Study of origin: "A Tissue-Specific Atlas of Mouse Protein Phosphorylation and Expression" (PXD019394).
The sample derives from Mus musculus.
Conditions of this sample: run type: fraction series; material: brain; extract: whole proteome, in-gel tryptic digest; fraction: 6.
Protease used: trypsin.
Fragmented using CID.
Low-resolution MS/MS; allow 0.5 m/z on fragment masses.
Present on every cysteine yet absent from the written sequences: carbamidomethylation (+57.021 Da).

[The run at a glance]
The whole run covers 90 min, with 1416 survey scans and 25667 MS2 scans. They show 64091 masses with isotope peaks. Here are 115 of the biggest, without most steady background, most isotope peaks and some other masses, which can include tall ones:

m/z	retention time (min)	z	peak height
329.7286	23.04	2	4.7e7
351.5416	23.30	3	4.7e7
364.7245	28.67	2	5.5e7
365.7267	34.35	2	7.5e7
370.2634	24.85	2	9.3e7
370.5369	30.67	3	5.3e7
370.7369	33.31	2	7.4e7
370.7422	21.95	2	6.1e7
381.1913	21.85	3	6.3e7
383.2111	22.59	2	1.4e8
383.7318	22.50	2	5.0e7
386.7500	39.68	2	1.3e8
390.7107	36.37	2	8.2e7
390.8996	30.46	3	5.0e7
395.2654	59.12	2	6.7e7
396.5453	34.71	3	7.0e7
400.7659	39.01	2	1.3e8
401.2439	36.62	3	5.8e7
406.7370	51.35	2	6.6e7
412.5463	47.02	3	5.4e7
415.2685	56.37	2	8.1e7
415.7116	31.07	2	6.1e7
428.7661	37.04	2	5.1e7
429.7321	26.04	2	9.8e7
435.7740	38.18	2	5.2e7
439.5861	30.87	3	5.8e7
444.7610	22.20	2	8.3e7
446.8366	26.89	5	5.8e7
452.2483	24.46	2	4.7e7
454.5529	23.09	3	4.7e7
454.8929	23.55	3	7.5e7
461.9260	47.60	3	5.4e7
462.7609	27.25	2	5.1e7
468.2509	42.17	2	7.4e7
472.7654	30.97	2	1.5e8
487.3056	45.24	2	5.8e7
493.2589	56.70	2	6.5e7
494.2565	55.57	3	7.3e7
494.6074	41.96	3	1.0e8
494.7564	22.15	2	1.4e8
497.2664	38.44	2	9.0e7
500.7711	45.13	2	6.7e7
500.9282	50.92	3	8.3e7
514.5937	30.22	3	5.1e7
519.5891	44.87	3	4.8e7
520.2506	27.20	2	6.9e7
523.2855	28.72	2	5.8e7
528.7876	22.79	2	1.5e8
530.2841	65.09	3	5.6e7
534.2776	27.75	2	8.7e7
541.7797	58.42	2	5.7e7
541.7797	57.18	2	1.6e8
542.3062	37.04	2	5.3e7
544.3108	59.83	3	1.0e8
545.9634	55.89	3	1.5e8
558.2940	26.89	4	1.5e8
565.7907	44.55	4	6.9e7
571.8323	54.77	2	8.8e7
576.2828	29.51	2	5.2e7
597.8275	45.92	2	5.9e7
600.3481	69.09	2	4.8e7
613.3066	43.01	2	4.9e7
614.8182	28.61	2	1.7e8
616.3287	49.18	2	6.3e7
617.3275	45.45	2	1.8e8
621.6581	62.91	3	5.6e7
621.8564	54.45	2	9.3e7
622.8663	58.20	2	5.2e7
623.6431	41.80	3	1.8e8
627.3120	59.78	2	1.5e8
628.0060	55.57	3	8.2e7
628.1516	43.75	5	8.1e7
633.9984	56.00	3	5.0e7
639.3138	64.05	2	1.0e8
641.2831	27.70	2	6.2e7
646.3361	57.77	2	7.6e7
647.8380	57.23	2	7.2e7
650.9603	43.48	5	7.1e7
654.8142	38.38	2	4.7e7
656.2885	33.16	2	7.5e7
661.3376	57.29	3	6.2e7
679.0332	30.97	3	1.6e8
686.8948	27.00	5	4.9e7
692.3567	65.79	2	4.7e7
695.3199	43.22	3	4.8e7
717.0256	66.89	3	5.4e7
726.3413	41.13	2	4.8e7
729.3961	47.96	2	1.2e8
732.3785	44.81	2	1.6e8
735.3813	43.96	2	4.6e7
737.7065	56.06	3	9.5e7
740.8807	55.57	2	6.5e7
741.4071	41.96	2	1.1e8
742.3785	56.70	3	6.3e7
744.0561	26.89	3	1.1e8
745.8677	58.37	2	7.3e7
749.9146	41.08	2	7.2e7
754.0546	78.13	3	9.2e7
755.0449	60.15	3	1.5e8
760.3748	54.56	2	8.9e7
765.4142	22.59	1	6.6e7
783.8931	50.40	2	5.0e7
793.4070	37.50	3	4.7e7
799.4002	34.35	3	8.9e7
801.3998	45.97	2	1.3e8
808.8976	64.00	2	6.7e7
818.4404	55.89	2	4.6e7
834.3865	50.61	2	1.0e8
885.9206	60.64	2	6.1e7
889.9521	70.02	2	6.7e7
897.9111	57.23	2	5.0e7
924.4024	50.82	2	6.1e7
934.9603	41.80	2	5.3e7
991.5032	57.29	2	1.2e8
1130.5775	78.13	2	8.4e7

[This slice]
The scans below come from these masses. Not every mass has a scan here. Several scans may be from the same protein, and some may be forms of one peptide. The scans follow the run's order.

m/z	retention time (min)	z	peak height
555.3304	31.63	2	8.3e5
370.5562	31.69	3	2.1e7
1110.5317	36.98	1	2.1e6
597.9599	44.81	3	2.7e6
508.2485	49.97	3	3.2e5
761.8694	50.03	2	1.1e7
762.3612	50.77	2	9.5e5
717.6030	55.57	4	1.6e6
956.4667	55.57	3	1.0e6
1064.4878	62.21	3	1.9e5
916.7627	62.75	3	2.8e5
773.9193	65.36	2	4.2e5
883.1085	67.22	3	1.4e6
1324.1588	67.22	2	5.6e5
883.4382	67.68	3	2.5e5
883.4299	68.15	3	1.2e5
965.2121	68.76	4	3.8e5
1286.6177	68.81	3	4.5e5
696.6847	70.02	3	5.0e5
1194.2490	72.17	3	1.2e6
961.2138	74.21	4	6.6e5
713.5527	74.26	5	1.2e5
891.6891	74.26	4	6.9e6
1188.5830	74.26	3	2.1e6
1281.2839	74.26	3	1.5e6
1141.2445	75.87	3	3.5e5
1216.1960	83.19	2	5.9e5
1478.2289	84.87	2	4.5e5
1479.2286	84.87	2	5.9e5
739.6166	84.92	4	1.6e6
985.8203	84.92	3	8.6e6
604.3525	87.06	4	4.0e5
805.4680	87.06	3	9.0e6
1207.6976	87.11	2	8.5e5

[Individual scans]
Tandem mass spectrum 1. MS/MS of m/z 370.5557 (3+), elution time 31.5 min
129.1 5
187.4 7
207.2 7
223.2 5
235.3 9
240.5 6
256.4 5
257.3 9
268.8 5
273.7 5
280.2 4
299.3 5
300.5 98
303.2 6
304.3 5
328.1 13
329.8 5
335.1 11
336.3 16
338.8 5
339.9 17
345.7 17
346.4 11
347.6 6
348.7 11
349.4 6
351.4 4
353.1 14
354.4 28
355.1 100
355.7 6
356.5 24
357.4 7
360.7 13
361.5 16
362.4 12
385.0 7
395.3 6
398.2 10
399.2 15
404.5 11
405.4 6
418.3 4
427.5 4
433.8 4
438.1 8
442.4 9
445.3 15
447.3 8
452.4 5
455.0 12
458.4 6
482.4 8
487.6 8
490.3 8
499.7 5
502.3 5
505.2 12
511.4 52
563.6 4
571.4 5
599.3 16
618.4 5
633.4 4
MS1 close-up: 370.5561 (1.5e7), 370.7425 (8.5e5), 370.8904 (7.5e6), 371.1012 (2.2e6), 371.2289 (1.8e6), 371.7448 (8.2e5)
ID: RLQLPGAAQR (0.99)
From: Kelch repeat and BTB domain-containing protein 11 (Kbtbd11, Q8BNW9)
Interpreted peaks:
* 303.2 = y2 +QR
* 445.3 = y4 +AA
* 502.3 = y5 +G
* 599.3 = y6 +P
* 300.5 = y6^2
* 398.2 = b3 +RLQ
* 511.4 = b4 +L
* 404.5 = b8^2

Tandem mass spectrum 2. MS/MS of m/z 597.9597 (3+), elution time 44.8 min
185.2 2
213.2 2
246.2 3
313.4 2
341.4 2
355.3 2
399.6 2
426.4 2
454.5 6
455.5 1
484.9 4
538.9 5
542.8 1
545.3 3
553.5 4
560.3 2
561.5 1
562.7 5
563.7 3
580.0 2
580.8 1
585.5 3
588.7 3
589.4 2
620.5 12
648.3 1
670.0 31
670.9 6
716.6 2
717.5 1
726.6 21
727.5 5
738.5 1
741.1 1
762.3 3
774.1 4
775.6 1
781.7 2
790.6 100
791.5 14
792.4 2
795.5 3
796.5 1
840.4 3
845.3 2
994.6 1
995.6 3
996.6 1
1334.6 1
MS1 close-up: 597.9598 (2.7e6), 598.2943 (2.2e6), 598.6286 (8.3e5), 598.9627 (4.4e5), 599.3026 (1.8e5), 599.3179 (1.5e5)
ID: LVGAIVYYDGQHN[+0.9840]DAR (0.65); or LVGAIVYYDGQ[+0.9840]HNDAR (0.30)
The fragments leave the site open.
From: Glycerol-3-phosphate dehydrogenase, mitochondrial (Gpd2, Q64521)
Interpreted peaks (best match):
* 246.2 = y2 +AR
* 538.9 = y9^2
* 620.5 = y10^2 +Y
* 670.0 = y11^2 +V
* 726.6 = y12^2 +I
* 484.9 = y12^3
* 762.3 = y13^2 +A
* 790.6 = y14^2 +G
* 840.4 = y15^2 +V
* 213.2 = b2 +LV
* 341.4 = b4 +GA
* 454.5 = b5 +I
* 553.5 = b6 +V
* 774.1 = b14^2
* 185.2 = a2
* 455.5 = b5 M+1

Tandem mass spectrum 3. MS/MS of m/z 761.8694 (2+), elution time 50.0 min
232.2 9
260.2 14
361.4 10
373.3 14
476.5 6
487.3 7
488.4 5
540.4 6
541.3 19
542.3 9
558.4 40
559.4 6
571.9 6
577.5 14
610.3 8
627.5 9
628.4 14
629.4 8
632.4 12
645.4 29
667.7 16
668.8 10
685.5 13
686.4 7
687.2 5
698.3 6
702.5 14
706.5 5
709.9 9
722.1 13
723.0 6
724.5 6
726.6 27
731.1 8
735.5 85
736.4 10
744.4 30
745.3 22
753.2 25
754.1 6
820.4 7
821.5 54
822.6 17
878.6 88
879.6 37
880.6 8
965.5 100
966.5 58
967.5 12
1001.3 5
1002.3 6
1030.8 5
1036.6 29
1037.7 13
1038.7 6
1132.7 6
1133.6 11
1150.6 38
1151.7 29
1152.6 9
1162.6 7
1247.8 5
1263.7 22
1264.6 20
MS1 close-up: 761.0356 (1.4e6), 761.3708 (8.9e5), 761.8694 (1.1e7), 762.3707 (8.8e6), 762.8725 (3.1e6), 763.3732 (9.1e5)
ID: CVINASGPFTDSVR (0.99)
From: Glycerol-3-phosphate dehydrogenase, mitochondrial (Gpd2, Q64521)
Interpreted peaks:
* 361.4 = y3 +SVR
* 476.5 = y4 +D
* 577.5 = y5 +T
* 724.5 = y6 +F
* 821.5 = y7 +P
* 878.6 = y8 +G
* 965.5 = y9 +S
* 1036.6 = y10 +A
* 1150.6 = y11 +N
* 1263.7 = y12 +I
* 632.4 = y12^2
* 260.2 = b2 +CV
* 373.3 = b3 +I
* 487.3 = b4 +N
* 558.4 = b5 +A
* 645.4 = b6 +S
* 702.5 = b7 +G
* 1162.6 = b11
* 706.5 = y6-H2O
* 1132.7 = y11-H2O
* 1133.6 = y11-NH3
* 540.4 = b5-H2O
* 541.3 = b5-NH3
* 627.5 = b6-H2O
* 628.4 = b6-NH3
* 685.5 = b7-NH3
* 232.2 = a2
* 753.2 = parent-H2O^2
* 542.3 = b5-NH3 M+1
* 629.4 = b6-NH3 M+1
* 686.4 = b7-NH3 M+1
* 822.6 = y7 M+1
* 879.6 = y8 M+1
* 966.5 = y9 M+1
* 1037.7 = y10 M+1
* 1151.7 = y11 M+1
* 1264.6 = y12 M+1

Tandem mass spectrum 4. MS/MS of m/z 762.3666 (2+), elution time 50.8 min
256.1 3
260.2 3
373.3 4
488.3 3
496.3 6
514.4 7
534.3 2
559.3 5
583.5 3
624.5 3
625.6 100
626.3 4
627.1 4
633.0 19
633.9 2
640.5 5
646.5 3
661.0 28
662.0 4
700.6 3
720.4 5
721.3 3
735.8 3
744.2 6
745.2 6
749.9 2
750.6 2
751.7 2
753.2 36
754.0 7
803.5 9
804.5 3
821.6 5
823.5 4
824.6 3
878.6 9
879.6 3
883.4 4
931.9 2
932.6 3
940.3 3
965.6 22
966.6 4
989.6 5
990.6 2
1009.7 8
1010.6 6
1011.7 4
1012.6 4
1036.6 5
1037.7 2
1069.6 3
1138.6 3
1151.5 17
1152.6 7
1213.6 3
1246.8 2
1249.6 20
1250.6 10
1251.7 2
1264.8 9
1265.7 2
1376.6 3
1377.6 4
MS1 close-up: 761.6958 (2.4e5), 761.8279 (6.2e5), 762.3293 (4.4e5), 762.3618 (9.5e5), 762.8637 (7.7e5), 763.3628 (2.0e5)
Against scan 3, this peptide measures about 0.99 Da heavier. Shared peaks include scan 3's b2, b3, y7, y8, y9 and y10.
ID: CVIN[+0.9840]ASGPFTDSVR (0.99)
From: Glycerol-3-phosphate dehydrogenase, mitochondrial (Gpd2, Q64521)
Interpreted peaks:
* 821.6 = y7
* 878.6 = y8 +G
* 965.6 = y9 +S
* 1036.6 = y10 +A
* 1151.5 = y11 +N[+0.9840]
* 1264.8 = y12 +I
* 633.0 = y12^2
* 260.2 = b2 +CV
* 373.3 = b3 +I
* 488.3 = b4 +N[+0.9840]
* 646.5 = b6 +AS
* 1250.6 = b12
* 803.5 = y7-H2O
* 1246.8 = y12-H2O
* 753.2 = parent-H2O^2
* 879.6 = y8 M+1
* 966.6 = y9 M+1
* 1037.7 = y10 M+1
* 1152.6 = y11 M+1
* 1251.7 = b12 M+1
* 1265.7 = y12 M+1

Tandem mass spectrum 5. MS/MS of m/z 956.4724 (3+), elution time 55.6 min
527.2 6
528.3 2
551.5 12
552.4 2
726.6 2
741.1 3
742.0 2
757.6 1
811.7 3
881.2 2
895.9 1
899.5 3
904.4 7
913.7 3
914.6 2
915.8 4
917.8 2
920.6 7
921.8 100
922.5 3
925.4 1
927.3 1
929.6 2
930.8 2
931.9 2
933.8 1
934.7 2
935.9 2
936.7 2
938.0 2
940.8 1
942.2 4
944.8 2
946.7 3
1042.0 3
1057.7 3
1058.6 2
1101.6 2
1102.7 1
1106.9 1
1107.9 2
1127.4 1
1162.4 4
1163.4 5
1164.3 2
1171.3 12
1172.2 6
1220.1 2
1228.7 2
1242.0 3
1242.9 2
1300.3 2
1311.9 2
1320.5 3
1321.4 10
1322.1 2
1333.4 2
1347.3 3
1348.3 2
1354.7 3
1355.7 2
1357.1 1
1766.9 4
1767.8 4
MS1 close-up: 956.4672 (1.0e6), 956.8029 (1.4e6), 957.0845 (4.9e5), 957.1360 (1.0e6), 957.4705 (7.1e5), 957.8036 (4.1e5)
ID: ARPSDQVYCYNPVTDSWSTVRPLR (0.99)
From: Kelch repeat and BTB domain-containing protein 11 (Kbtbd11, Q8BNW9)
Interpreted peaks:
* 1101.6 = y9
* 551.5 = y9^2
* 1057.7 = y17^2
* 1171.3 = y19^2 +QV
* 1228.7 = y20^2 +D
* 1320.5 = y22^2 +PS
* 527.2 = b5
* 1354.7 = b11
* 1766.9 = b15
* 1242.0 = b21^2
* 1347.3 = b23^2 +PL
* 899.5 = b8-H2O
* 528.3 = b5 M+1
* 1102.7 = y9 M+1
* 1355.7 = b11 M+1
* 1767.8 = b15 M+1

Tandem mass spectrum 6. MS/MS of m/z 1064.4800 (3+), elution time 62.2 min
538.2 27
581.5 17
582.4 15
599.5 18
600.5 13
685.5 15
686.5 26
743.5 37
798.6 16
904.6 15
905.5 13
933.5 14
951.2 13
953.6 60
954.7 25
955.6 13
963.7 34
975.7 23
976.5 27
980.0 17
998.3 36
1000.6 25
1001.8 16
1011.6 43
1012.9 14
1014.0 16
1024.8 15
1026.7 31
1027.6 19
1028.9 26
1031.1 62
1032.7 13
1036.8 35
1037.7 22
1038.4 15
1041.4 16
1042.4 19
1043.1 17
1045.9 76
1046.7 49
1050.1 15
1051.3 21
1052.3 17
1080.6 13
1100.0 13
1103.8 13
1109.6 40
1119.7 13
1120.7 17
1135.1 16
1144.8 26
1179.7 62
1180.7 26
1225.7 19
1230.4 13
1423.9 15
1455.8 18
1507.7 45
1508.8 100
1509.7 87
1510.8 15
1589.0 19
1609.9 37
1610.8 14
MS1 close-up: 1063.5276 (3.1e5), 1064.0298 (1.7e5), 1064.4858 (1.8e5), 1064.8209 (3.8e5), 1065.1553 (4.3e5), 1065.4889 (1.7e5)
ID: FVPSQDTEAGSDM[+15.9949]GPGGSFEPEPLGSPLDVR (0.90)
From: Kelch repeat and BTB domain-containing protein 11 (Kbtbd11, Q8BNW9)
Interpreted peaks:
* 599.5 = y5
* 686.5 = y6 +S
* 743.5 = y7 +G
* 953.6 = y9 +PL
* 1179.7 = y11 +PE
* 1455.8 = y13 +FE
* 1080.6 = y21^2
* 1144.8 = y23^2 +AG
* 904.6 = b8
* 933.5 = b19-H2O^2
* 998.3 = b20-H2O^2
* 954.7 = y9 M+1
* 1180.7 = y11 M+1

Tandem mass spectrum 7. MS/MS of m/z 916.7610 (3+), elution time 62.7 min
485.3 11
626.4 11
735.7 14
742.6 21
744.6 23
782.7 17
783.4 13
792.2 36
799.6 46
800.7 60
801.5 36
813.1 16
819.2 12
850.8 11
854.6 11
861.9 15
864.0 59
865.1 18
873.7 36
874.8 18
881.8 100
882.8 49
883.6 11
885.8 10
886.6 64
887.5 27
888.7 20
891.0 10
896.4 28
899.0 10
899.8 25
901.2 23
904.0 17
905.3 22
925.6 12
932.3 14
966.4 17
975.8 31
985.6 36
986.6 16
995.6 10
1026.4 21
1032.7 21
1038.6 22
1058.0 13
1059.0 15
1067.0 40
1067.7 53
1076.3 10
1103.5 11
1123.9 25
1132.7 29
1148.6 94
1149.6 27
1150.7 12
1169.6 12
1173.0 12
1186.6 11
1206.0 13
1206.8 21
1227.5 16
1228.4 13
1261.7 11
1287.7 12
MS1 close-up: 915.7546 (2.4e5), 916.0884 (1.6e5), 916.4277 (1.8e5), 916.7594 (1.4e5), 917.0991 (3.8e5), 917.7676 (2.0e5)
ID: GAFAVAHEAATCN[+0.9840]GEIYVSGGSLFYR (0.95)
From: Kelch repeat and BTB domain-containing protein 11 (Kbtbd11, Q8BNW9)
Interpreted peaks:
* 485.3 = y3 +FYR
* 742.6 = y6 +GSL
* 799.6 = y7 +G
* 886.6 = y8 +S
* 985.6 = y9 +V
* 1148.6 = y10 +Y
* 1261.7 = y11 +I
* 861.9 = y15^2
* 783.4 = b8
* 854.6 = b9 +A
* 925.6 = b10 +A
* 1026.4 = b11 +T
* 1186.6 = b12 +C
* 744.6 = b15^2 +N[+0.9840]GE
* 800.7 = b16^2 +I
* 932.3 = b18^2 +YV
* 975.8 = b19^2 +S
* 1032.7 = b21^2 +GG
* 1076.3 = b22^2 +S
* 1132.7 = b23^2 +L
* 1287.7 = b25^2 +FY
* 792.2 = b16-H2O^2
* 887.5 = y8 M+1
* 986.6 = y9 M+1
* 1149.6 = y10 M+1

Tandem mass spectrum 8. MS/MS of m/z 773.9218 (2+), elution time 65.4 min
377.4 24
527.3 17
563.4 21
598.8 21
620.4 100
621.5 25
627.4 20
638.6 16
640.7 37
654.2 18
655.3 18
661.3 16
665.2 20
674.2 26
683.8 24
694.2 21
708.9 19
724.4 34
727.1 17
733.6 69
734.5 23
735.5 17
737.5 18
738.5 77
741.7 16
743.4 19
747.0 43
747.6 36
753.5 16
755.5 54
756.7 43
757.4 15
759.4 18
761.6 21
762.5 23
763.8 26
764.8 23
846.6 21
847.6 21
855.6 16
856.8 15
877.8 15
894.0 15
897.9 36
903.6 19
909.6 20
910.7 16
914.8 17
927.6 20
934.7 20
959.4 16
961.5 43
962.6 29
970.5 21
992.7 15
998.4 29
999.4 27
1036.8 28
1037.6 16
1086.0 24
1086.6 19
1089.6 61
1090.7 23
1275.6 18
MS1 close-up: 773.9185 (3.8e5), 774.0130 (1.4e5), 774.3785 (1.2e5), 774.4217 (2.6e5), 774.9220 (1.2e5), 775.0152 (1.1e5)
ID: LSASVQDILGSVTEK (0.99)
From: Rap guanine nucleotide exchange factor-like 1 (Rapgefl1, Q68EF8)
Interpreted peaks:
* 377.4 = y3 +TEK
* 563.4 = y5 +SV
* 620.4 = y6 +G
* 733.6 = y7 +L
* 846.6 = y8 +I
* 961.5 = y9 +D
* 1089.6 = y10 +Q
* 638.6 = y12^2 +SV
* 927.6 = b9
* 909.6 = b9-H2O
* 621.5 = y6 M+1
* 734.5 = y7 M+1
* 962.6 = y9 M+1
* 1090.7 = y10 M+1

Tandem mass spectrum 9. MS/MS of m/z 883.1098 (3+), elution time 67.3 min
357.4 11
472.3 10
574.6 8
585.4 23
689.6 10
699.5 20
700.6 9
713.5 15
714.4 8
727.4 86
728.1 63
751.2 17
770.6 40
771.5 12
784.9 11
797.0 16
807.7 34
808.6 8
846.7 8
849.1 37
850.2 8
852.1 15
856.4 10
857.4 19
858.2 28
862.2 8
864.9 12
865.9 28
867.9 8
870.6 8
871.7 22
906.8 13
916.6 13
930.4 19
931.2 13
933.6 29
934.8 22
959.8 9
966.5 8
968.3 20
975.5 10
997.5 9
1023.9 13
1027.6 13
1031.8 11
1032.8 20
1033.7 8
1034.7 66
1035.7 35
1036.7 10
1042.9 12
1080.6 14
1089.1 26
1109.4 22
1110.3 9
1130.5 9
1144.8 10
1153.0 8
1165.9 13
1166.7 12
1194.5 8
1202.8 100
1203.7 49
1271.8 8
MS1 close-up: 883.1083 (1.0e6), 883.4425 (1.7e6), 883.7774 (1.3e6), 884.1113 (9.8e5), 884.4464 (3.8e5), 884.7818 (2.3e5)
ID: EITQIQDTNDINDITYADLNLPK (0.99)
From: a variant or close relative of Tyrosine-protein phosphatase non-receptor type substrate 1 (Sirpa, P97797)
Interpreted peaks:
* 357.4 = y3 +LPK
* 699.5 = y6 +DLN
* 770.6 = y7 +A
* 933.6 = y8 +Y
* 1034.7 = y9 +T
* 574.6 = y10^2 +I
* 968.3 = y17^2
* 1153.0 = y20^2 +QIQ
* 472.3 = b4
* 585.4 = b5 +I
* 713.5 = b6 +Q
* 1271.8 = b11
* 751.2 = b13^2 +ND
* 807.7 = b14^2 +I
* 858.2 = b15^2 +T
* 1032.8 = b18^2 +YAD
* 1202.8 = b21^2 +LNL
* 916.6 = y8-NH3
* 849.1 = b15-H2O^2
* 700.6 = y6 M+1
* 714.4 = b6 M+1
* 771.5 = y7 M+1
* 934.8 = y8 M+1
* 1035.7 = y9 M+1

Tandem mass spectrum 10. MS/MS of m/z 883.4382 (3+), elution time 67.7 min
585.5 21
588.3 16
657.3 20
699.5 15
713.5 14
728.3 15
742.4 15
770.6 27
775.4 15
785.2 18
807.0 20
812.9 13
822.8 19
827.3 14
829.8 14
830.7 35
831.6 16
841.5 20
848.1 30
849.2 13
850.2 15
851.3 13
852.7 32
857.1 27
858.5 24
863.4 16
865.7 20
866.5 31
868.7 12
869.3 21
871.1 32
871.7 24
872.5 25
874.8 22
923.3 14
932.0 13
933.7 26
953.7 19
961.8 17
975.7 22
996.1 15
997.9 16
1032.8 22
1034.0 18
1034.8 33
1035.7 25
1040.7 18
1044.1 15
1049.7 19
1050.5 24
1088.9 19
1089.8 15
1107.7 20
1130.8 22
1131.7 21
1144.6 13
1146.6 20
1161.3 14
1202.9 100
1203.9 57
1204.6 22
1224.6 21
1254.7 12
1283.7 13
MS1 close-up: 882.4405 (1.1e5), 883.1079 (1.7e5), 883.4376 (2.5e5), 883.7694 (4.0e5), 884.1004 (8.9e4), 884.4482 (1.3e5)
ID: EITQIQDTN[+0.9840]DINDITYADLNLPK (0.35); or EITQIQDTNDIN[+0.9840]DITYADLNLPK (0.30); or EITQIQ[+0.9840]DTNDINDITYADLNLPK (0.10); or something unlisted (0.25)
The fragments leave the site open.
From: a variant or close relative of Tyrosine-protein phosphatase non-receptor type substrate 1 (Sirpa, P97797), if the peptide is right
Interpreted peaks (best match):
* 699.5 = y6
* 770.6 = y7 +A
* 933.7 = y8 +Y
* 1034.8 = y9 +T
* 1032.8 = y18^2
* 585.5 = b5
* 713.5 = b6 +Q
* 858.5 = b15^2
* 975.7 = b17^2 +YA
* 1146.6 = b20^2 +DLN
* 1202.9 = b21^2 +L
* 1035.7 = y9 M+1

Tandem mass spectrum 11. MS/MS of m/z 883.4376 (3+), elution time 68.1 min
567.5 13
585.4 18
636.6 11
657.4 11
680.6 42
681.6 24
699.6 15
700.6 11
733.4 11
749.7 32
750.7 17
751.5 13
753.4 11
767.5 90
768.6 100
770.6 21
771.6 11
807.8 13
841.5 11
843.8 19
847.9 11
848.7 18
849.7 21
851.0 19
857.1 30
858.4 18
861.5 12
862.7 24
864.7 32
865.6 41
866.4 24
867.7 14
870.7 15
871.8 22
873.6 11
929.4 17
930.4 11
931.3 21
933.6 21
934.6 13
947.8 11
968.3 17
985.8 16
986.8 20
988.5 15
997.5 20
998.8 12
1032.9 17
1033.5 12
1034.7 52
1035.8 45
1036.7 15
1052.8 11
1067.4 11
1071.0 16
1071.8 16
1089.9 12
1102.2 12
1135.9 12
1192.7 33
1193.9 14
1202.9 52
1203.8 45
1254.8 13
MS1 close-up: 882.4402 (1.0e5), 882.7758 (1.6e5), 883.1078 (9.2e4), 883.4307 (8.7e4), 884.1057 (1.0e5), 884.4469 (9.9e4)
ID: EITQIQDTN[+0.9840]DINDITYADLNLPK (0.35); or EITQIQDTNDIN[+0.9840]DITYADLNLPK (0.25); or EITQIQ[+0.9840]DTNDINDITYADLNLPK (0.15); or something unlisted (0.25)
The fragments leave the site open.
From: a variant or close relative of Tyrosine-protein phosphatase non-receptor type substrate 1 (Sirpa, P97797), if the peptide is right
Interpreted peaks (best match):
* 699.6 = y6
* 770.6 = y7 +A
* 933.6 = y8 +Y
* 1034.7 = y9 +T
* 585.4 = b5
* 858.4 = b15^2
* 1202.9 = b21^2
* 567.5 = b5-H2O or y5-NH3
* 771.6 = y7 M+1
* 934.6 = y8 M+1

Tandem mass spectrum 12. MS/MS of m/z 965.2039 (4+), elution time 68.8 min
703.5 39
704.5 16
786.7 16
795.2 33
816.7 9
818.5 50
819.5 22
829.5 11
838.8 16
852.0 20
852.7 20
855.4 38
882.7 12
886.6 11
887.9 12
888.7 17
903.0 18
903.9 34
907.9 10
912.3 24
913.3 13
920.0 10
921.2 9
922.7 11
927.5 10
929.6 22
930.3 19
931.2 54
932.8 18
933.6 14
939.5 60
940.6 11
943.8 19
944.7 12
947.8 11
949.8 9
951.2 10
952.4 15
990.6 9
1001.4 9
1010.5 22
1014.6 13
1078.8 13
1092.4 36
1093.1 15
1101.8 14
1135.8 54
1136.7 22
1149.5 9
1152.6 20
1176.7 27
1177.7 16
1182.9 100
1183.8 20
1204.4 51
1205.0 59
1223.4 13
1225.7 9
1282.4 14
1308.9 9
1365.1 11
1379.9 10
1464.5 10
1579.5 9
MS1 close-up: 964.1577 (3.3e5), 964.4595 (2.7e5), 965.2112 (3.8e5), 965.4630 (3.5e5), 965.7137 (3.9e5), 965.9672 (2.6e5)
ID: NVVPICQPSAGVHIVMPGYYSPENM[+15.9949]GLLDPATSDGR (0.90)
From: Glycerol-3-phosphate dehydrogenase, mitochondrial (Gpd2, Q64521)
Interpreted peaks:
* 703.5 = y7
* 818.5 = y8 +D
* 1101.8 = y11 +GLL
* 795.2 = y15^2
* 1078.8 = y20^2
* 1182.9 = y33^3
* 786.7 = b15^2
* 1092.4 = b20^2
* 1135.8 = b21^2 +S
* 1464.5 = b27^2
* 704.5 = y7 M+1
* 819.5 = y8 M+1

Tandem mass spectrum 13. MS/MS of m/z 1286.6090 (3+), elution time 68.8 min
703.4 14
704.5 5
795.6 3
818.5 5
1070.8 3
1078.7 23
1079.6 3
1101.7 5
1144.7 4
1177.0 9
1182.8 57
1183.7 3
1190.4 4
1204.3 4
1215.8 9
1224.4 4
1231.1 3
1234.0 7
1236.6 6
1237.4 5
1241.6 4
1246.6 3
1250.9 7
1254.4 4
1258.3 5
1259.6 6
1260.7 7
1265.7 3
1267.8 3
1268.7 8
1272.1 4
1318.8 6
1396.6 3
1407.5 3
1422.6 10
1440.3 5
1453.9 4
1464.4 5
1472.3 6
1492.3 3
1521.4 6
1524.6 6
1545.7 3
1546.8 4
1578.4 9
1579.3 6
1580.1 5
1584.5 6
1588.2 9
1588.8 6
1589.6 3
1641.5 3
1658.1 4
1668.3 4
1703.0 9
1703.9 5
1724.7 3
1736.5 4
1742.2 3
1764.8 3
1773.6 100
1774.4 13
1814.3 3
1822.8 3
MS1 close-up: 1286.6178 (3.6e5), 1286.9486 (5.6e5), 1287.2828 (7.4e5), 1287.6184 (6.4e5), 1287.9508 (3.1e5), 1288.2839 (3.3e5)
Same neutral mass as scan 12, in a different charge state and at about the same time. The peaks in common include scan 12's b27^2, y7, y8, y11, y20^2 and y33^3.
ID: NVVPICQPSAGVHIVMPGYYSPENM[+15.9949]GLLDPATSDGR (0.98)
From: Glycerol-3-phosphate dehydrogenase, mitochondrial (Gpd2, Q64521)
Interpreted peaks:
* 703.4 = y7
* 818.5 = y8 +D
* 1101.7 = y11 +GLL
* 1588.8 = y15
* 1078.7 = y20^2
* 1318.8 = y24^2
* 1588.2 = y30^2
* 1668.3 = y31^2 +C
* 1773.6 = y33^2 +PI
* 1182.8 = y33^3
* 1215.8 = y34^3 +V
* 1703.0 = b16
* 1464.4 = b27^2
* 1578.4 = b29^2 +LD
* 1177.0 = y33-H2O^3 or y33-NH3^3
* 704.5 = y7 M+1
* 1703.9 = b16 M+1

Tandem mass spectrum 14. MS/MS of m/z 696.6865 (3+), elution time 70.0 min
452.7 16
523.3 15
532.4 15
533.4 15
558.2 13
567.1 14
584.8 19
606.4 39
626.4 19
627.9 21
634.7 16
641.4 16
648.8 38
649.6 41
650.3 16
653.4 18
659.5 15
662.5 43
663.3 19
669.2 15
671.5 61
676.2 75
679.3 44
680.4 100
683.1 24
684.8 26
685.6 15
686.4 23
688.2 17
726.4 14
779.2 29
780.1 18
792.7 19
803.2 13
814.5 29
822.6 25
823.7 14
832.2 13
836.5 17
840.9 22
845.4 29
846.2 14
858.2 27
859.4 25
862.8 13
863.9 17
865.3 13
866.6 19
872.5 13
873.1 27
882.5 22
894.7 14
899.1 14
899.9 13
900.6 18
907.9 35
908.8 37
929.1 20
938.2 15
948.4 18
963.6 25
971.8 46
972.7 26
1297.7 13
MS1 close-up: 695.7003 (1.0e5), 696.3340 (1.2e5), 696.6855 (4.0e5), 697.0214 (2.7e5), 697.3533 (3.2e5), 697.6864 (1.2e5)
ID: N[+0.9840]GQVELHEFLQLM[+15.9949]SAVQK (0.70); or something unlisted (0.30)
From: Glycerol-3-phosphate dehydrogenase, mitochondrial (Gpd2, Q64521), if the peptide is right
Interpreted peaks:
* 532.4 = y5
* 679.3 = y6 +M[+15.9949]
* 845.4 = y14^2
* 894.7 = y15^2 +V
* 584.8 = b10^2
* 648.8 = b11^2 +Q
* 822.6 = b14^2 +LM[+15.9949]S
* 858.2 = b15^2 +A
* 907.9 = b16^2 +V
* 971.8 = b17^2 +Q
* 779.2 = b13^2 or b7

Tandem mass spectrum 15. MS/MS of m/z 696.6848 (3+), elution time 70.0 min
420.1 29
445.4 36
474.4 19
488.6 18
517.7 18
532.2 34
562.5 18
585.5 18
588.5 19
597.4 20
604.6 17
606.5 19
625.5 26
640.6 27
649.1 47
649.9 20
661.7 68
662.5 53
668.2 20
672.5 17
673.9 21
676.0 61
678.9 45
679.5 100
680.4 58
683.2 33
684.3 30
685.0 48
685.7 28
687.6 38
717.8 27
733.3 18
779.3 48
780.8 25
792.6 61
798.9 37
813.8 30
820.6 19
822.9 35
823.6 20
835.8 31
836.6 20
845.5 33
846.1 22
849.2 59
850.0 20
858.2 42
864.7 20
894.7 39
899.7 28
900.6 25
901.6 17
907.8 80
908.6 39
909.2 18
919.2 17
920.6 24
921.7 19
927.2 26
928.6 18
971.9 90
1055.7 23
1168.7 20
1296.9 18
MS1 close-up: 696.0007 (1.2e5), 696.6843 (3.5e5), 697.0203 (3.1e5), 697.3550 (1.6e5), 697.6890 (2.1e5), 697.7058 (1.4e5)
ID: N[+0.9840]GQVELHEFLQLM[+15.9949]SAVQK (0.70); or something unlisted (0.30)
From: Glycerol-3-phosphate dehydrogenase, mitochondrial (Gpd2, Q64521), if the peptide is right
Interpreted peaks:
* 445.4 = y4
* 532.2 = y5 +S
* 679.5 = y6 +M[+15.9949]
* 792.6 = y7 +L
* 920.6 = y8 +Q
* 517.7 = y9^2 +L
* 780.8 = y13^2
* 894.7 = y15^2 +VE
* 1055.7 = b9
* 1168.7 = b10 +L
* 649.1 = b11^2 +Q
* 822.9 = b14^2 +LM[+15.9949]S
* 858.2 = b15^2 +A
* 907.8 = b16^2 +V
* 971.9 = b17^2 +Q
* 779.3 = b13^2 or b7
* 680.4 = y6 M+1

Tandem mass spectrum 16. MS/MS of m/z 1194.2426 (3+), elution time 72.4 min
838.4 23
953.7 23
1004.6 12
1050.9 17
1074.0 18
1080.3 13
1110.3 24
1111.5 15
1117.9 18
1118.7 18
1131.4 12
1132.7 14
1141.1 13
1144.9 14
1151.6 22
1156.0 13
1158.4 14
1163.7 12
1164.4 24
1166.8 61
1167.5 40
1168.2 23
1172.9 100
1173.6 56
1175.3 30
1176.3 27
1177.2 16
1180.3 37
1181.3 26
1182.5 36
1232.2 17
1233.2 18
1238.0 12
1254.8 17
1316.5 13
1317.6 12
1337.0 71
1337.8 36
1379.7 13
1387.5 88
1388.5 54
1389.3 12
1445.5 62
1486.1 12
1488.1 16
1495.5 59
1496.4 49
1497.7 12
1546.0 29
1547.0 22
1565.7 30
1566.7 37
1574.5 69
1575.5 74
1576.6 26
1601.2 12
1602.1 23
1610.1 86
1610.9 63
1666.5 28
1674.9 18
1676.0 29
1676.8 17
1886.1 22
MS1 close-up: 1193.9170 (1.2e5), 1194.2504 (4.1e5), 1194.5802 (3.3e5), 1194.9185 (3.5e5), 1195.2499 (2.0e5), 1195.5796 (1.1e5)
ID: M[+15.9949]TIAGTTDTPTDVTHHPIPSEEDINFILN[+0.9840]EVR (0.50); or M[+15.9949]TIAGTTDTPTDVTHHPIPSEEDIN[+0.9840]FILNEVR (0.30); or something unlisted (0.20)
The fragments leave the site open.
From: Glycerol-3-phosphate dehydrogenase, mitochondrial (Gpd2, Q64521)
Interpreted peaks (best match):
* 1118.7 = y9
* 1676.0 = y14
* 838.4 = y14^2
* 1886.1 = y16 +PI
* 1131.4 = y19^2 +THH
* 1180.3 = y20^2 +V
* 1238.0 = y21^2 +D
* 1387.5 = y24^2 +TPT
* 1445.5 = y25^2 +D
* 1495.5 = y26^2 +T
* 1574.5 = y28^2 +GT
* 1610.1 = y29^2 +A
* 1074.0 = y29^3
* 953.7 = b18^2
* 1110.3 = b21^2 +PSE
* 1232.2 = b23^2 +ED
* 1676.8 = y14 M+1

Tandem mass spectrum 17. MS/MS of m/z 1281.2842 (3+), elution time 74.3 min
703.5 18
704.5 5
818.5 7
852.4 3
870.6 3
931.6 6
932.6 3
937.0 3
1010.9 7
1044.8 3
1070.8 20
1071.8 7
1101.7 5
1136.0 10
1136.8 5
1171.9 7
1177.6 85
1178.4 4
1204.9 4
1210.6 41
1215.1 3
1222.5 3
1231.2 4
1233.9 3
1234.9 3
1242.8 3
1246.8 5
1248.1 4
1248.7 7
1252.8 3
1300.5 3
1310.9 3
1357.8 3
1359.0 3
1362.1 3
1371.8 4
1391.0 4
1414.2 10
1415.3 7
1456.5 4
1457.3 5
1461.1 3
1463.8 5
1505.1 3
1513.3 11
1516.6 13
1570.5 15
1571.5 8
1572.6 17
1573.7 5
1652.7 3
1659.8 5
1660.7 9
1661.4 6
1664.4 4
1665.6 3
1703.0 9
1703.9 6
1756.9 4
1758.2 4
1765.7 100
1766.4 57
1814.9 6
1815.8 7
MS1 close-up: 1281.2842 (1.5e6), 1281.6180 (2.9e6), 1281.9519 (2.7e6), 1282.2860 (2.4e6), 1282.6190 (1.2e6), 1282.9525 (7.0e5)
Compared with scan 12, this peptide measures about 15.96 Da lighter. Recurring here: scan 12's y7, y8 and y11. Moved by the same mass, divided by the ion's charge: that scan's b27^2 to 1456.5, y20^2 to 1070.8, y33^3 to 1177.6.
ID: NVVPICQPSAGVHIVMPGYYSPENMGLLDPATSDGR (0.90)
From: Glycerol-3-phosphate dehydrogenase, mitochondrial (Gpd2, Q64521)
Interpreted peaks:
* 703.5 = y7
* 818.5 = y8 +D
* 931.6 = y9 +L
* 1044.8 = y10 +L
* 1101.7 = y11 +G
* 1572.6 = y15
* 1659.8 = y16 +S
* 1070.8 = y20^2
* 1310.9 = y24^2
* 1516.6 = y29^2
* 1660.7 = y31^2 +CQ
* 1765.7 = y33^2 +PI
* 1177.6 = y33^3
* 1814.9 = y34^2 +V
* 1210.6 = y34^3
* 1703.0 = b16
* 1248.7 = b23^2
* 1456.5 = b27^2
* 1570.5 = b29^2 +LD
* 1136.0 = b21^2 or y21^2
* 704.5 = y7 M+1
* 932.6 = y9 M+1
* 1573.7 = y15 M+1
* 1703.9 = b16 M+1

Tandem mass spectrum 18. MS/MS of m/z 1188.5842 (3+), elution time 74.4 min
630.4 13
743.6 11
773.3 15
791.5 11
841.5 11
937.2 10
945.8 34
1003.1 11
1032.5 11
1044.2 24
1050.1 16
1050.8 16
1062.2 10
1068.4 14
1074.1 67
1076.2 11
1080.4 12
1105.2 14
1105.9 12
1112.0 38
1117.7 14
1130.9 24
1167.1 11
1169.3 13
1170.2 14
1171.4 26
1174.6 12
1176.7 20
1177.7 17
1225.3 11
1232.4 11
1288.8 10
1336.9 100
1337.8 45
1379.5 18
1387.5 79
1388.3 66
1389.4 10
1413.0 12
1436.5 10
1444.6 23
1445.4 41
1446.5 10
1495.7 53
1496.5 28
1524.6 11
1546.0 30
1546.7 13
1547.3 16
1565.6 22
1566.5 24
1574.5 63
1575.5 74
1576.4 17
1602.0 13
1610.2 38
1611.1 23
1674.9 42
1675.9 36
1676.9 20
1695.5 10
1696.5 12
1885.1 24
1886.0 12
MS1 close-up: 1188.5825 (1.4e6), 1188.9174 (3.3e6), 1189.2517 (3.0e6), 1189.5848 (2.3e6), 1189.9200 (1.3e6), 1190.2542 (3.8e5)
ID: MTIAGTTDTPTDVTHHPIPSEEDINFILNEVR (0.99)
From: Glycerol-3-phosphate dehydrogenase, mitochondrial (Gpd2, Q64521)
Interpreted peaks:
* 630.4 = y5
* 743.6 = y6 +I
* 1117.7 = y9 +INF
* 1674.9 = y14
* 1885.1 = y16 +PI
* 1080.4 = y18^2 +HH
* 1336.9 = y23^2
* 1387.5 = y24^2 +T
* 1444.6 = y25^2 +D
* 1495.7 = y26^2 +T
* 1546.0 = y27^2 +T
* 1574.5 = y28^2 +G
* 1050.1 = y28^3
* 1610.2 = y29^2 +A
* 791.5 = b8
* 945.8 = b18^2
* 1695.5 = b31^2
* 773.3 = b8-H2O
* 1130.9 = y19^2 or b31^3
* 1524.6 = b15-H2O or b28^2
* 1675.9 = y14 M+1
* 1886.0 = y16 M+1

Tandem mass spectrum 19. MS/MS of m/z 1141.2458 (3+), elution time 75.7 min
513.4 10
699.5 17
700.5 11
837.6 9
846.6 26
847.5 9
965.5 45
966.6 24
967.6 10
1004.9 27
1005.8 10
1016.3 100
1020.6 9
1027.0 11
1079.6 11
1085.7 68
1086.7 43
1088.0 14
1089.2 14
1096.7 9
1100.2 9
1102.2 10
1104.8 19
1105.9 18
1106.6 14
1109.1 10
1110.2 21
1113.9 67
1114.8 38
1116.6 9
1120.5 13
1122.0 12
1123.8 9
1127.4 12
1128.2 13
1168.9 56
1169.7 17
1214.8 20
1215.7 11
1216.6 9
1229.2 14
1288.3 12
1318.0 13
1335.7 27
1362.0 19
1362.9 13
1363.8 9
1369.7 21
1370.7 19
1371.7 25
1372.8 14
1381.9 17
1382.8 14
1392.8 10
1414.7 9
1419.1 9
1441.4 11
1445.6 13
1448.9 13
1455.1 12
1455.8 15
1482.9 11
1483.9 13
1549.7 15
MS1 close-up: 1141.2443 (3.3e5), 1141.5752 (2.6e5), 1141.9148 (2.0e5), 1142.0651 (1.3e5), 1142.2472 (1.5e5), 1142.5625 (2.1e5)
ID: LPGCVPAAAQPGSYPALSAQAAQ[+0.9840]EPAAFWGPLAR (0.45); or LPGCVPAAAQPGSYPALSAQ[+0.9840]AAQEPAAFWGPLAR (0.35); or something unlisted (0.20)
The fragments leave the site open.
From: Acetyl-coenzyme A synthetase 2-like, mitochondrial (Acss1, Q99NB1), if the peptide is right
Interpreted peaks (best match):
* 513.4 = y5
* 699.5 = y6 +W
* 846.6 = y7 +F
* 1085.7 = y10 +PAA
* 1214.8 = y11 +E
* 1414.7 = y13 +AQ[+0.9840]
* 1229.2 = y24^2
* 837.6 = b9
* 965.5 = b10 +Q
* 1369.7 = b14
* 1004.9 = b21^2
* 1104.8 = b23^2 +AQ[+0.9840]
* 1168.9 = b24^2 +E
* 1483.9 = b30^2
* 847.5 = y7 M+1
* 966.6 = b10 M+1
* 1086.7 = y10 M+1
* 1215.7 = y11 M+1
* 1370.7 = b14 M+1

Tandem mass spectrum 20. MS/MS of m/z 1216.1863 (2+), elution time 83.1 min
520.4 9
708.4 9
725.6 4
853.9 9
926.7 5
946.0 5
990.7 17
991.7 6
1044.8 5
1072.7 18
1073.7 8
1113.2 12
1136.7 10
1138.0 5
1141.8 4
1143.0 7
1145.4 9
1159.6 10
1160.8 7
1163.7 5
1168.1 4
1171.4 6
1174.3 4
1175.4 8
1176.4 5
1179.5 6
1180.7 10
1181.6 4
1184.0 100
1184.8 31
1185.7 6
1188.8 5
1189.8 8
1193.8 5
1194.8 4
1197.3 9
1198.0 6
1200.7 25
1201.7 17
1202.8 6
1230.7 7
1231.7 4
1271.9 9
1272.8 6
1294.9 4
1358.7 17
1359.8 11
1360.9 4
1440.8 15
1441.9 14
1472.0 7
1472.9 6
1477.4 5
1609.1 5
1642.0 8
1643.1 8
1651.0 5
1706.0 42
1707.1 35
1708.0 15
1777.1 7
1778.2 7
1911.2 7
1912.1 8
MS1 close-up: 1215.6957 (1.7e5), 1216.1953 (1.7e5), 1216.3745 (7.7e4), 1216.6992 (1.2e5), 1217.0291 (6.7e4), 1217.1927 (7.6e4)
ID: ANLLEIAPHLSAPLPIM[+15.9949]LPLYK as its M+1 isotope (0.40); or AN[+0.9840]LLEIAPHLSAPLPIM[+15.9949]LPLYK (0.20); or something unlisted (0.40)
Either deamidation, or the instrument picked a heavier isotope.
From: Glycerol-3-phosphate dehydrogenase, mitochondrial (Gpd2, Q64521), if the peptide is right
Interpreted peaks (best match):
* 520.4 = y4
* 990.7 = y8
* 1200.7 = y10 +PL
* 1271.9 = y11 +A
* 1358.7 = y12 +S
* 1472.0 = y13 +L
* 1609.1 = y14 +H
* 1706.0 = y15 +P
* 853.9 = y15^2
* 1777.1 = y16 +A
* 1180.7 = y21^2
* 725.6 = b7
* 1072.7 = b10 +PHL
* 1159.6 = b11 +S
* 1230.7 = b12 +A
* 1440.8 = b14 +PL
* 1651.0 = b16 +PI
* 1911.2 = b18 +M[+15.9949]L
* 1171.4 = y21-H2O^2
* 708.4 = b7-NH3
* 1141.8 = b11-H2O
* 1044.8 = a10
* 991.7 = y8 M+1
* 1073.7 = b10 M+1
* 1160.8 = b11 M+1
* 1201.7 = y10 M+1
* 1231.7 = b12 M+1
* 1272.8 = y11 M+1
* 1359.8 = y12 M+1
* 1441.9 = b14 M+1
* 1472.9 = y13 M+1
* 1707.1 = y15 M+1
* 1778.2 = y16 M+1
* 1912.1 = b18 M+1

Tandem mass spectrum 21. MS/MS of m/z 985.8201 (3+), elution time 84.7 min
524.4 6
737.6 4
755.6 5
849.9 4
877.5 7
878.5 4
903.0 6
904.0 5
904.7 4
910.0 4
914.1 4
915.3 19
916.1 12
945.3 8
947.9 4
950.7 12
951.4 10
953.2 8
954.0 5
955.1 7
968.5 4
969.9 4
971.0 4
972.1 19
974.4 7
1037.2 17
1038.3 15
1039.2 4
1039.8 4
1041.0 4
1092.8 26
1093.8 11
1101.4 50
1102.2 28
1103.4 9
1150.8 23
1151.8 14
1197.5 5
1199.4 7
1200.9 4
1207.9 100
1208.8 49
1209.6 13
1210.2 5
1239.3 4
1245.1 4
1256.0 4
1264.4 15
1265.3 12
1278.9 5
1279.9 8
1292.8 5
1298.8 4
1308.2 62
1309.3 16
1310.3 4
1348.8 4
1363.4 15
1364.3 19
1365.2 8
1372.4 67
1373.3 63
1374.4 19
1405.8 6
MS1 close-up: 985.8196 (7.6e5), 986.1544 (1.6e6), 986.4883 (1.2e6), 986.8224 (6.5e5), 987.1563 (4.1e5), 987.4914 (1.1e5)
ID: VLESINVQMDENTLHEILCEVDLNK (0.90)
From: Glycerol-3-phosphate dehydrogenase, mitochondrial (Gpd2, Q64521)
Interpreted peaks:
* 877.5 = y7
* 914.1 = y15^2
* 1037.2 = y17^2 +MD
* 1101.4 = y18^2 +Q
* 1150.8 = y19^2 +V
* 1207.9 = y20^2 +N
* 1264.4 = y21^2 +I
* 1372.4 = y23^2 +ES
* 915.3 = y23^3
* 755.6 = b7
* 524.4 = b5-H2O
* 878.5 = y7 M+1

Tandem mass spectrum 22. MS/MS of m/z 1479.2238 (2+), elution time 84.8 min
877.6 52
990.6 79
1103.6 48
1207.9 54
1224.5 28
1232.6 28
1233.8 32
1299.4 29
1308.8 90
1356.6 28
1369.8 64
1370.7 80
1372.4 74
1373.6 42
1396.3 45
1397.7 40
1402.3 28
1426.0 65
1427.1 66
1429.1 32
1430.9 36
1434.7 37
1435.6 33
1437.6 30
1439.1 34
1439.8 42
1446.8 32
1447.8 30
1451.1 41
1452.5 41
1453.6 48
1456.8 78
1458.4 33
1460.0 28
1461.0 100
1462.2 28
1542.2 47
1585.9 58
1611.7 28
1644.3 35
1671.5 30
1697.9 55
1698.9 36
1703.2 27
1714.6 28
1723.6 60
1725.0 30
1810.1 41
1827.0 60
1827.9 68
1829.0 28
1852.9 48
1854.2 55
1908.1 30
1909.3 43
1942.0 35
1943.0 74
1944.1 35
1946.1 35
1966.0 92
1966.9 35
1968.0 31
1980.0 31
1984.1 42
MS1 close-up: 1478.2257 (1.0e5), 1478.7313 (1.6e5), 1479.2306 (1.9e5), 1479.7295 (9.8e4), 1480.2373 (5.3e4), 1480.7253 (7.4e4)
ID: VLESINVQMDEN[+0.9840]TLHEILCEVDLNK as its M+1 isotope (0.55); or VLESIN[+0.9840]VQMDENTLHEILCEVDLNK as its M+1 isotope (0.25); or VLESINVQ[+0.9840]MDENTLHEILCEVDLNK as its M+1 isotope (0.05)
From: Glycerol-3-phosphate dehydrogenase, mitochondrial (Gpd2, Q64521)
Interpreted peaks (best match):
* 877.6 = y7
* 990.6 = y8 +L
* 1103.6 = y9 +I
* 1232.6 = y10 +E
* 1369.8 = y11 +H
* 1698.9 = y14 +N[+0.9840]TL
* 1943.0 = y16 +DE
* 1725.0 = b15
* 1299.4 = y22-H2O^2
* 1356.6 = b12-NH3
* 1944.1 = y16 M+1

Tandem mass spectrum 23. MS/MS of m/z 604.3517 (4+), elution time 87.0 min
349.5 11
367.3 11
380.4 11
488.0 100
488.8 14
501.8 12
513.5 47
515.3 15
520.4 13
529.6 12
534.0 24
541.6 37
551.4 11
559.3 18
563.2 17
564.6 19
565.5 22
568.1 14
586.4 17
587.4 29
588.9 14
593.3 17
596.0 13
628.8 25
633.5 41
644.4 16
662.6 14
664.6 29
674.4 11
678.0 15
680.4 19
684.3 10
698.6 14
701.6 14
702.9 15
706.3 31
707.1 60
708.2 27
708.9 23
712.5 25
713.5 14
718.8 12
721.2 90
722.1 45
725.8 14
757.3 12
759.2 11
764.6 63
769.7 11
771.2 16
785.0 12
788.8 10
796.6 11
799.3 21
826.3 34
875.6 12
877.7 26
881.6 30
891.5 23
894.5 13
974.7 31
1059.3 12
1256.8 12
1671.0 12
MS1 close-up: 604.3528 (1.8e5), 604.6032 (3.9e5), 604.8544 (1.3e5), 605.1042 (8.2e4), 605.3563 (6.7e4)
ID: ANLLEIAPHLSAPLPIMLPLYK (0.99)
From: Glycerol-3-phosphate dehydrogenase, mitochondrial (Gpd2, Q64521)
Interpreted peaks:
* 520.4 = y4
* 633.5 = y5 +L
* 764.6 = y6 +M
* 877.7 = y7 +I
* 974.7 = y8 +P
* 488.0 = y8^2
* 593.3 = y10^2 +PL
* 628.8 = y11^2 +A
* 706.3 = y19^3
* 664.6 = b13^2
* 721.2 = b14^2 +L
* 769.7 = b15^2 +P
* 826.3 = b16^2 +I
* 891.5 = b17^2 +M

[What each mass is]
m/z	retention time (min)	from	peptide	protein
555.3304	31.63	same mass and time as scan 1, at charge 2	RLQLPGAAQR	Kbtbd11
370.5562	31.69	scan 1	RLQLPGAAQR	Kbtbd11
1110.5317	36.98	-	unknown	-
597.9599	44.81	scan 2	LVGAIVYYDGQHN[+0.9840]DAR (site uncertain)	Gpd2
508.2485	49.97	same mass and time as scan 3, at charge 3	CVINASGPFTDSVR	Gpd2
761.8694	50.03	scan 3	CVINASGPFTDSVR	Gpd2
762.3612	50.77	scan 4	CVIN[+0.9840]ASGPFTDSVR	Gpd2
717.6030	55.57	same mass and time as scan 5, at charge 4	ARPSDQVYCYNPVTDSWSTVRPLR	Kbtbd11
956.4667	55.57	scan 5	ARPSDQVYCYNPVTDSWSTVRPLR	Kbtbd11
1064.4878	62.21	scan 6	FVPSQDTEAGSDM[+15.9949]GPGGSFEPEPLGSPLDVR	Kbtbd11
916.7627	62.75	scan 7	GAFAVAHEAATCN[+0.9840]GEIYVSGGSLFYR	Kbtbd11
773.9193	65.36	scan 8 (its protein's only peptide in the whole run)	LSASVQDILGSVTEK	Rapgefl1 (rests on one peptide)
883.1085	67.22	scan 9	EITQIQDTNDINDITYADLNLPK	a variant or close relative of Sirpa
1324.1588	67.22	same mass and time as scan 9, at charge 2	EITQIQDTNDINDITYADLNLPK	a variant or close relative of Sirpa
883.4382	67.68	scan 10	EITQIQDTN[+0.9840]DINDITYADLNLPK (only a guess)	a variant or close relative of Sirpa, if the peptide is right
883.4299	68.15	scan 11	EITQIQDTN[+0.9840]DINDITYADLNLPK (only a guess)	a variant or close relative of Sirpa, if the peptide is right
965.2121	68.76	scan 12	NVVPICQPSAGVHIVMPGYYSPENM[+15.9949]GLLDPATSDGR	Gpd2
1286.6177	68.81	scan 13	NVVPICQPSAGVHIVMPGYYSPENM[+15.9949]GLLDPATSDGR	Gpd2
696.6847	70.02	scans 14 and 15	N[+0.9840]GQVELHEFLQLM[+15.9949]SAVQK (uncertain)	Gpd2, if the peptide is right
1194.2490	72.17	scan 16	M[+15.9949]TIAGTTDTPTDVTHHPIPSEEDINFILN[+0.9840]EVR (site uncertain)	Gpd2
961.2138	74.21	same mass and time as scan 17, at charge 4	NVVPICQPSAGVHIVMPGYYSPENMGLLDPATSDGR	Gpd2
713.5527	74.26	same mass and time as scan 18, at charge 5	MTIAGTTDTPTDVTHHPIPSEEDINFILNEVR	Gpd2
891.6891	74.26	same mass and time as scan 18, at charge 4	MTIAGTTDTPTDVTHHPIPSEEDINFILNEVR	Gpd2
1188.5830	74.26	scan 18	MTIAGTTDTPTDVTHHPIPSEEDINFILNEVR	Gpd2
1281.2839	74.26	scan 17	NVVPICQPSAGVHIVMPGYYSPENMGLLDPATSDGR	Gpd2
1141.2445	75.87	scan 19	LPGCVPAAAQPGSYPALSAQAAQ[+0.9840]EPAAFWGPLAR (only a guess)	Acss1, if the peptide is right
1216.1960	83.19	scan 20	ANLLEIAPHLSAPLPIM[+15.9949]LPLYK as its M+1 isotope (only a guess)	Gpd2, if the peptide is right
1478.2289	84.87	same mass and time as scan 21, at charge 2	VLESINVQMDENTLHEILCEVDLNK	Gpd2
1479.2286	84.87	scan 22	VLESINVQMDEN[+0.9840]TLHEILCEVDLNK as its M+1 isotope (uncertain)	Gpd2
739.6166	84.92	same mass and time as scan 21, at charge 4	VLESINVQMDENTLHEILCEVDLNK	Gpd2
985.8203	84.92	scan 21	VLESINVQMDENTLHEILCEVDLNK	Gpd2
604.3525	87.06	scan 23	ANLLEIAPHLSAPLPIMLPLYK	Gpd2
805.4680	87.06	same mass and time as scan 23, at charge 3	ANLLEIAPHLSAPLPIMLPLYK	Gpd2
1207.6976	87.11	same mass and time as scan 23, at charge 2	ANLLEIAPHLSAPLPIMLPLYK	Gpd2

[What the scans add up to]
- Scans 1, 5, 6 and 7: 4 peptides of Kelch repeat and BTB domain-containing protein 11 (Kbtbd11, Q8BNW9). These scans cover residues 219-228, 382-405, 450-475 and 581-611 of its 633 residues.
- Scans 2, 3, 4, 12, 13, 16, 17, 18, 21, 22 and 23: 6 peptides of Glycerol-3-phosphate dehydrogenase, mitochondrial (Gpd2, Q64521). These scans cover residues 145-166, 212-227, 285-298, 304-339, 349-380 and 651-675 of its 727 residues. Scans 14, 15 and 20 may belong here too.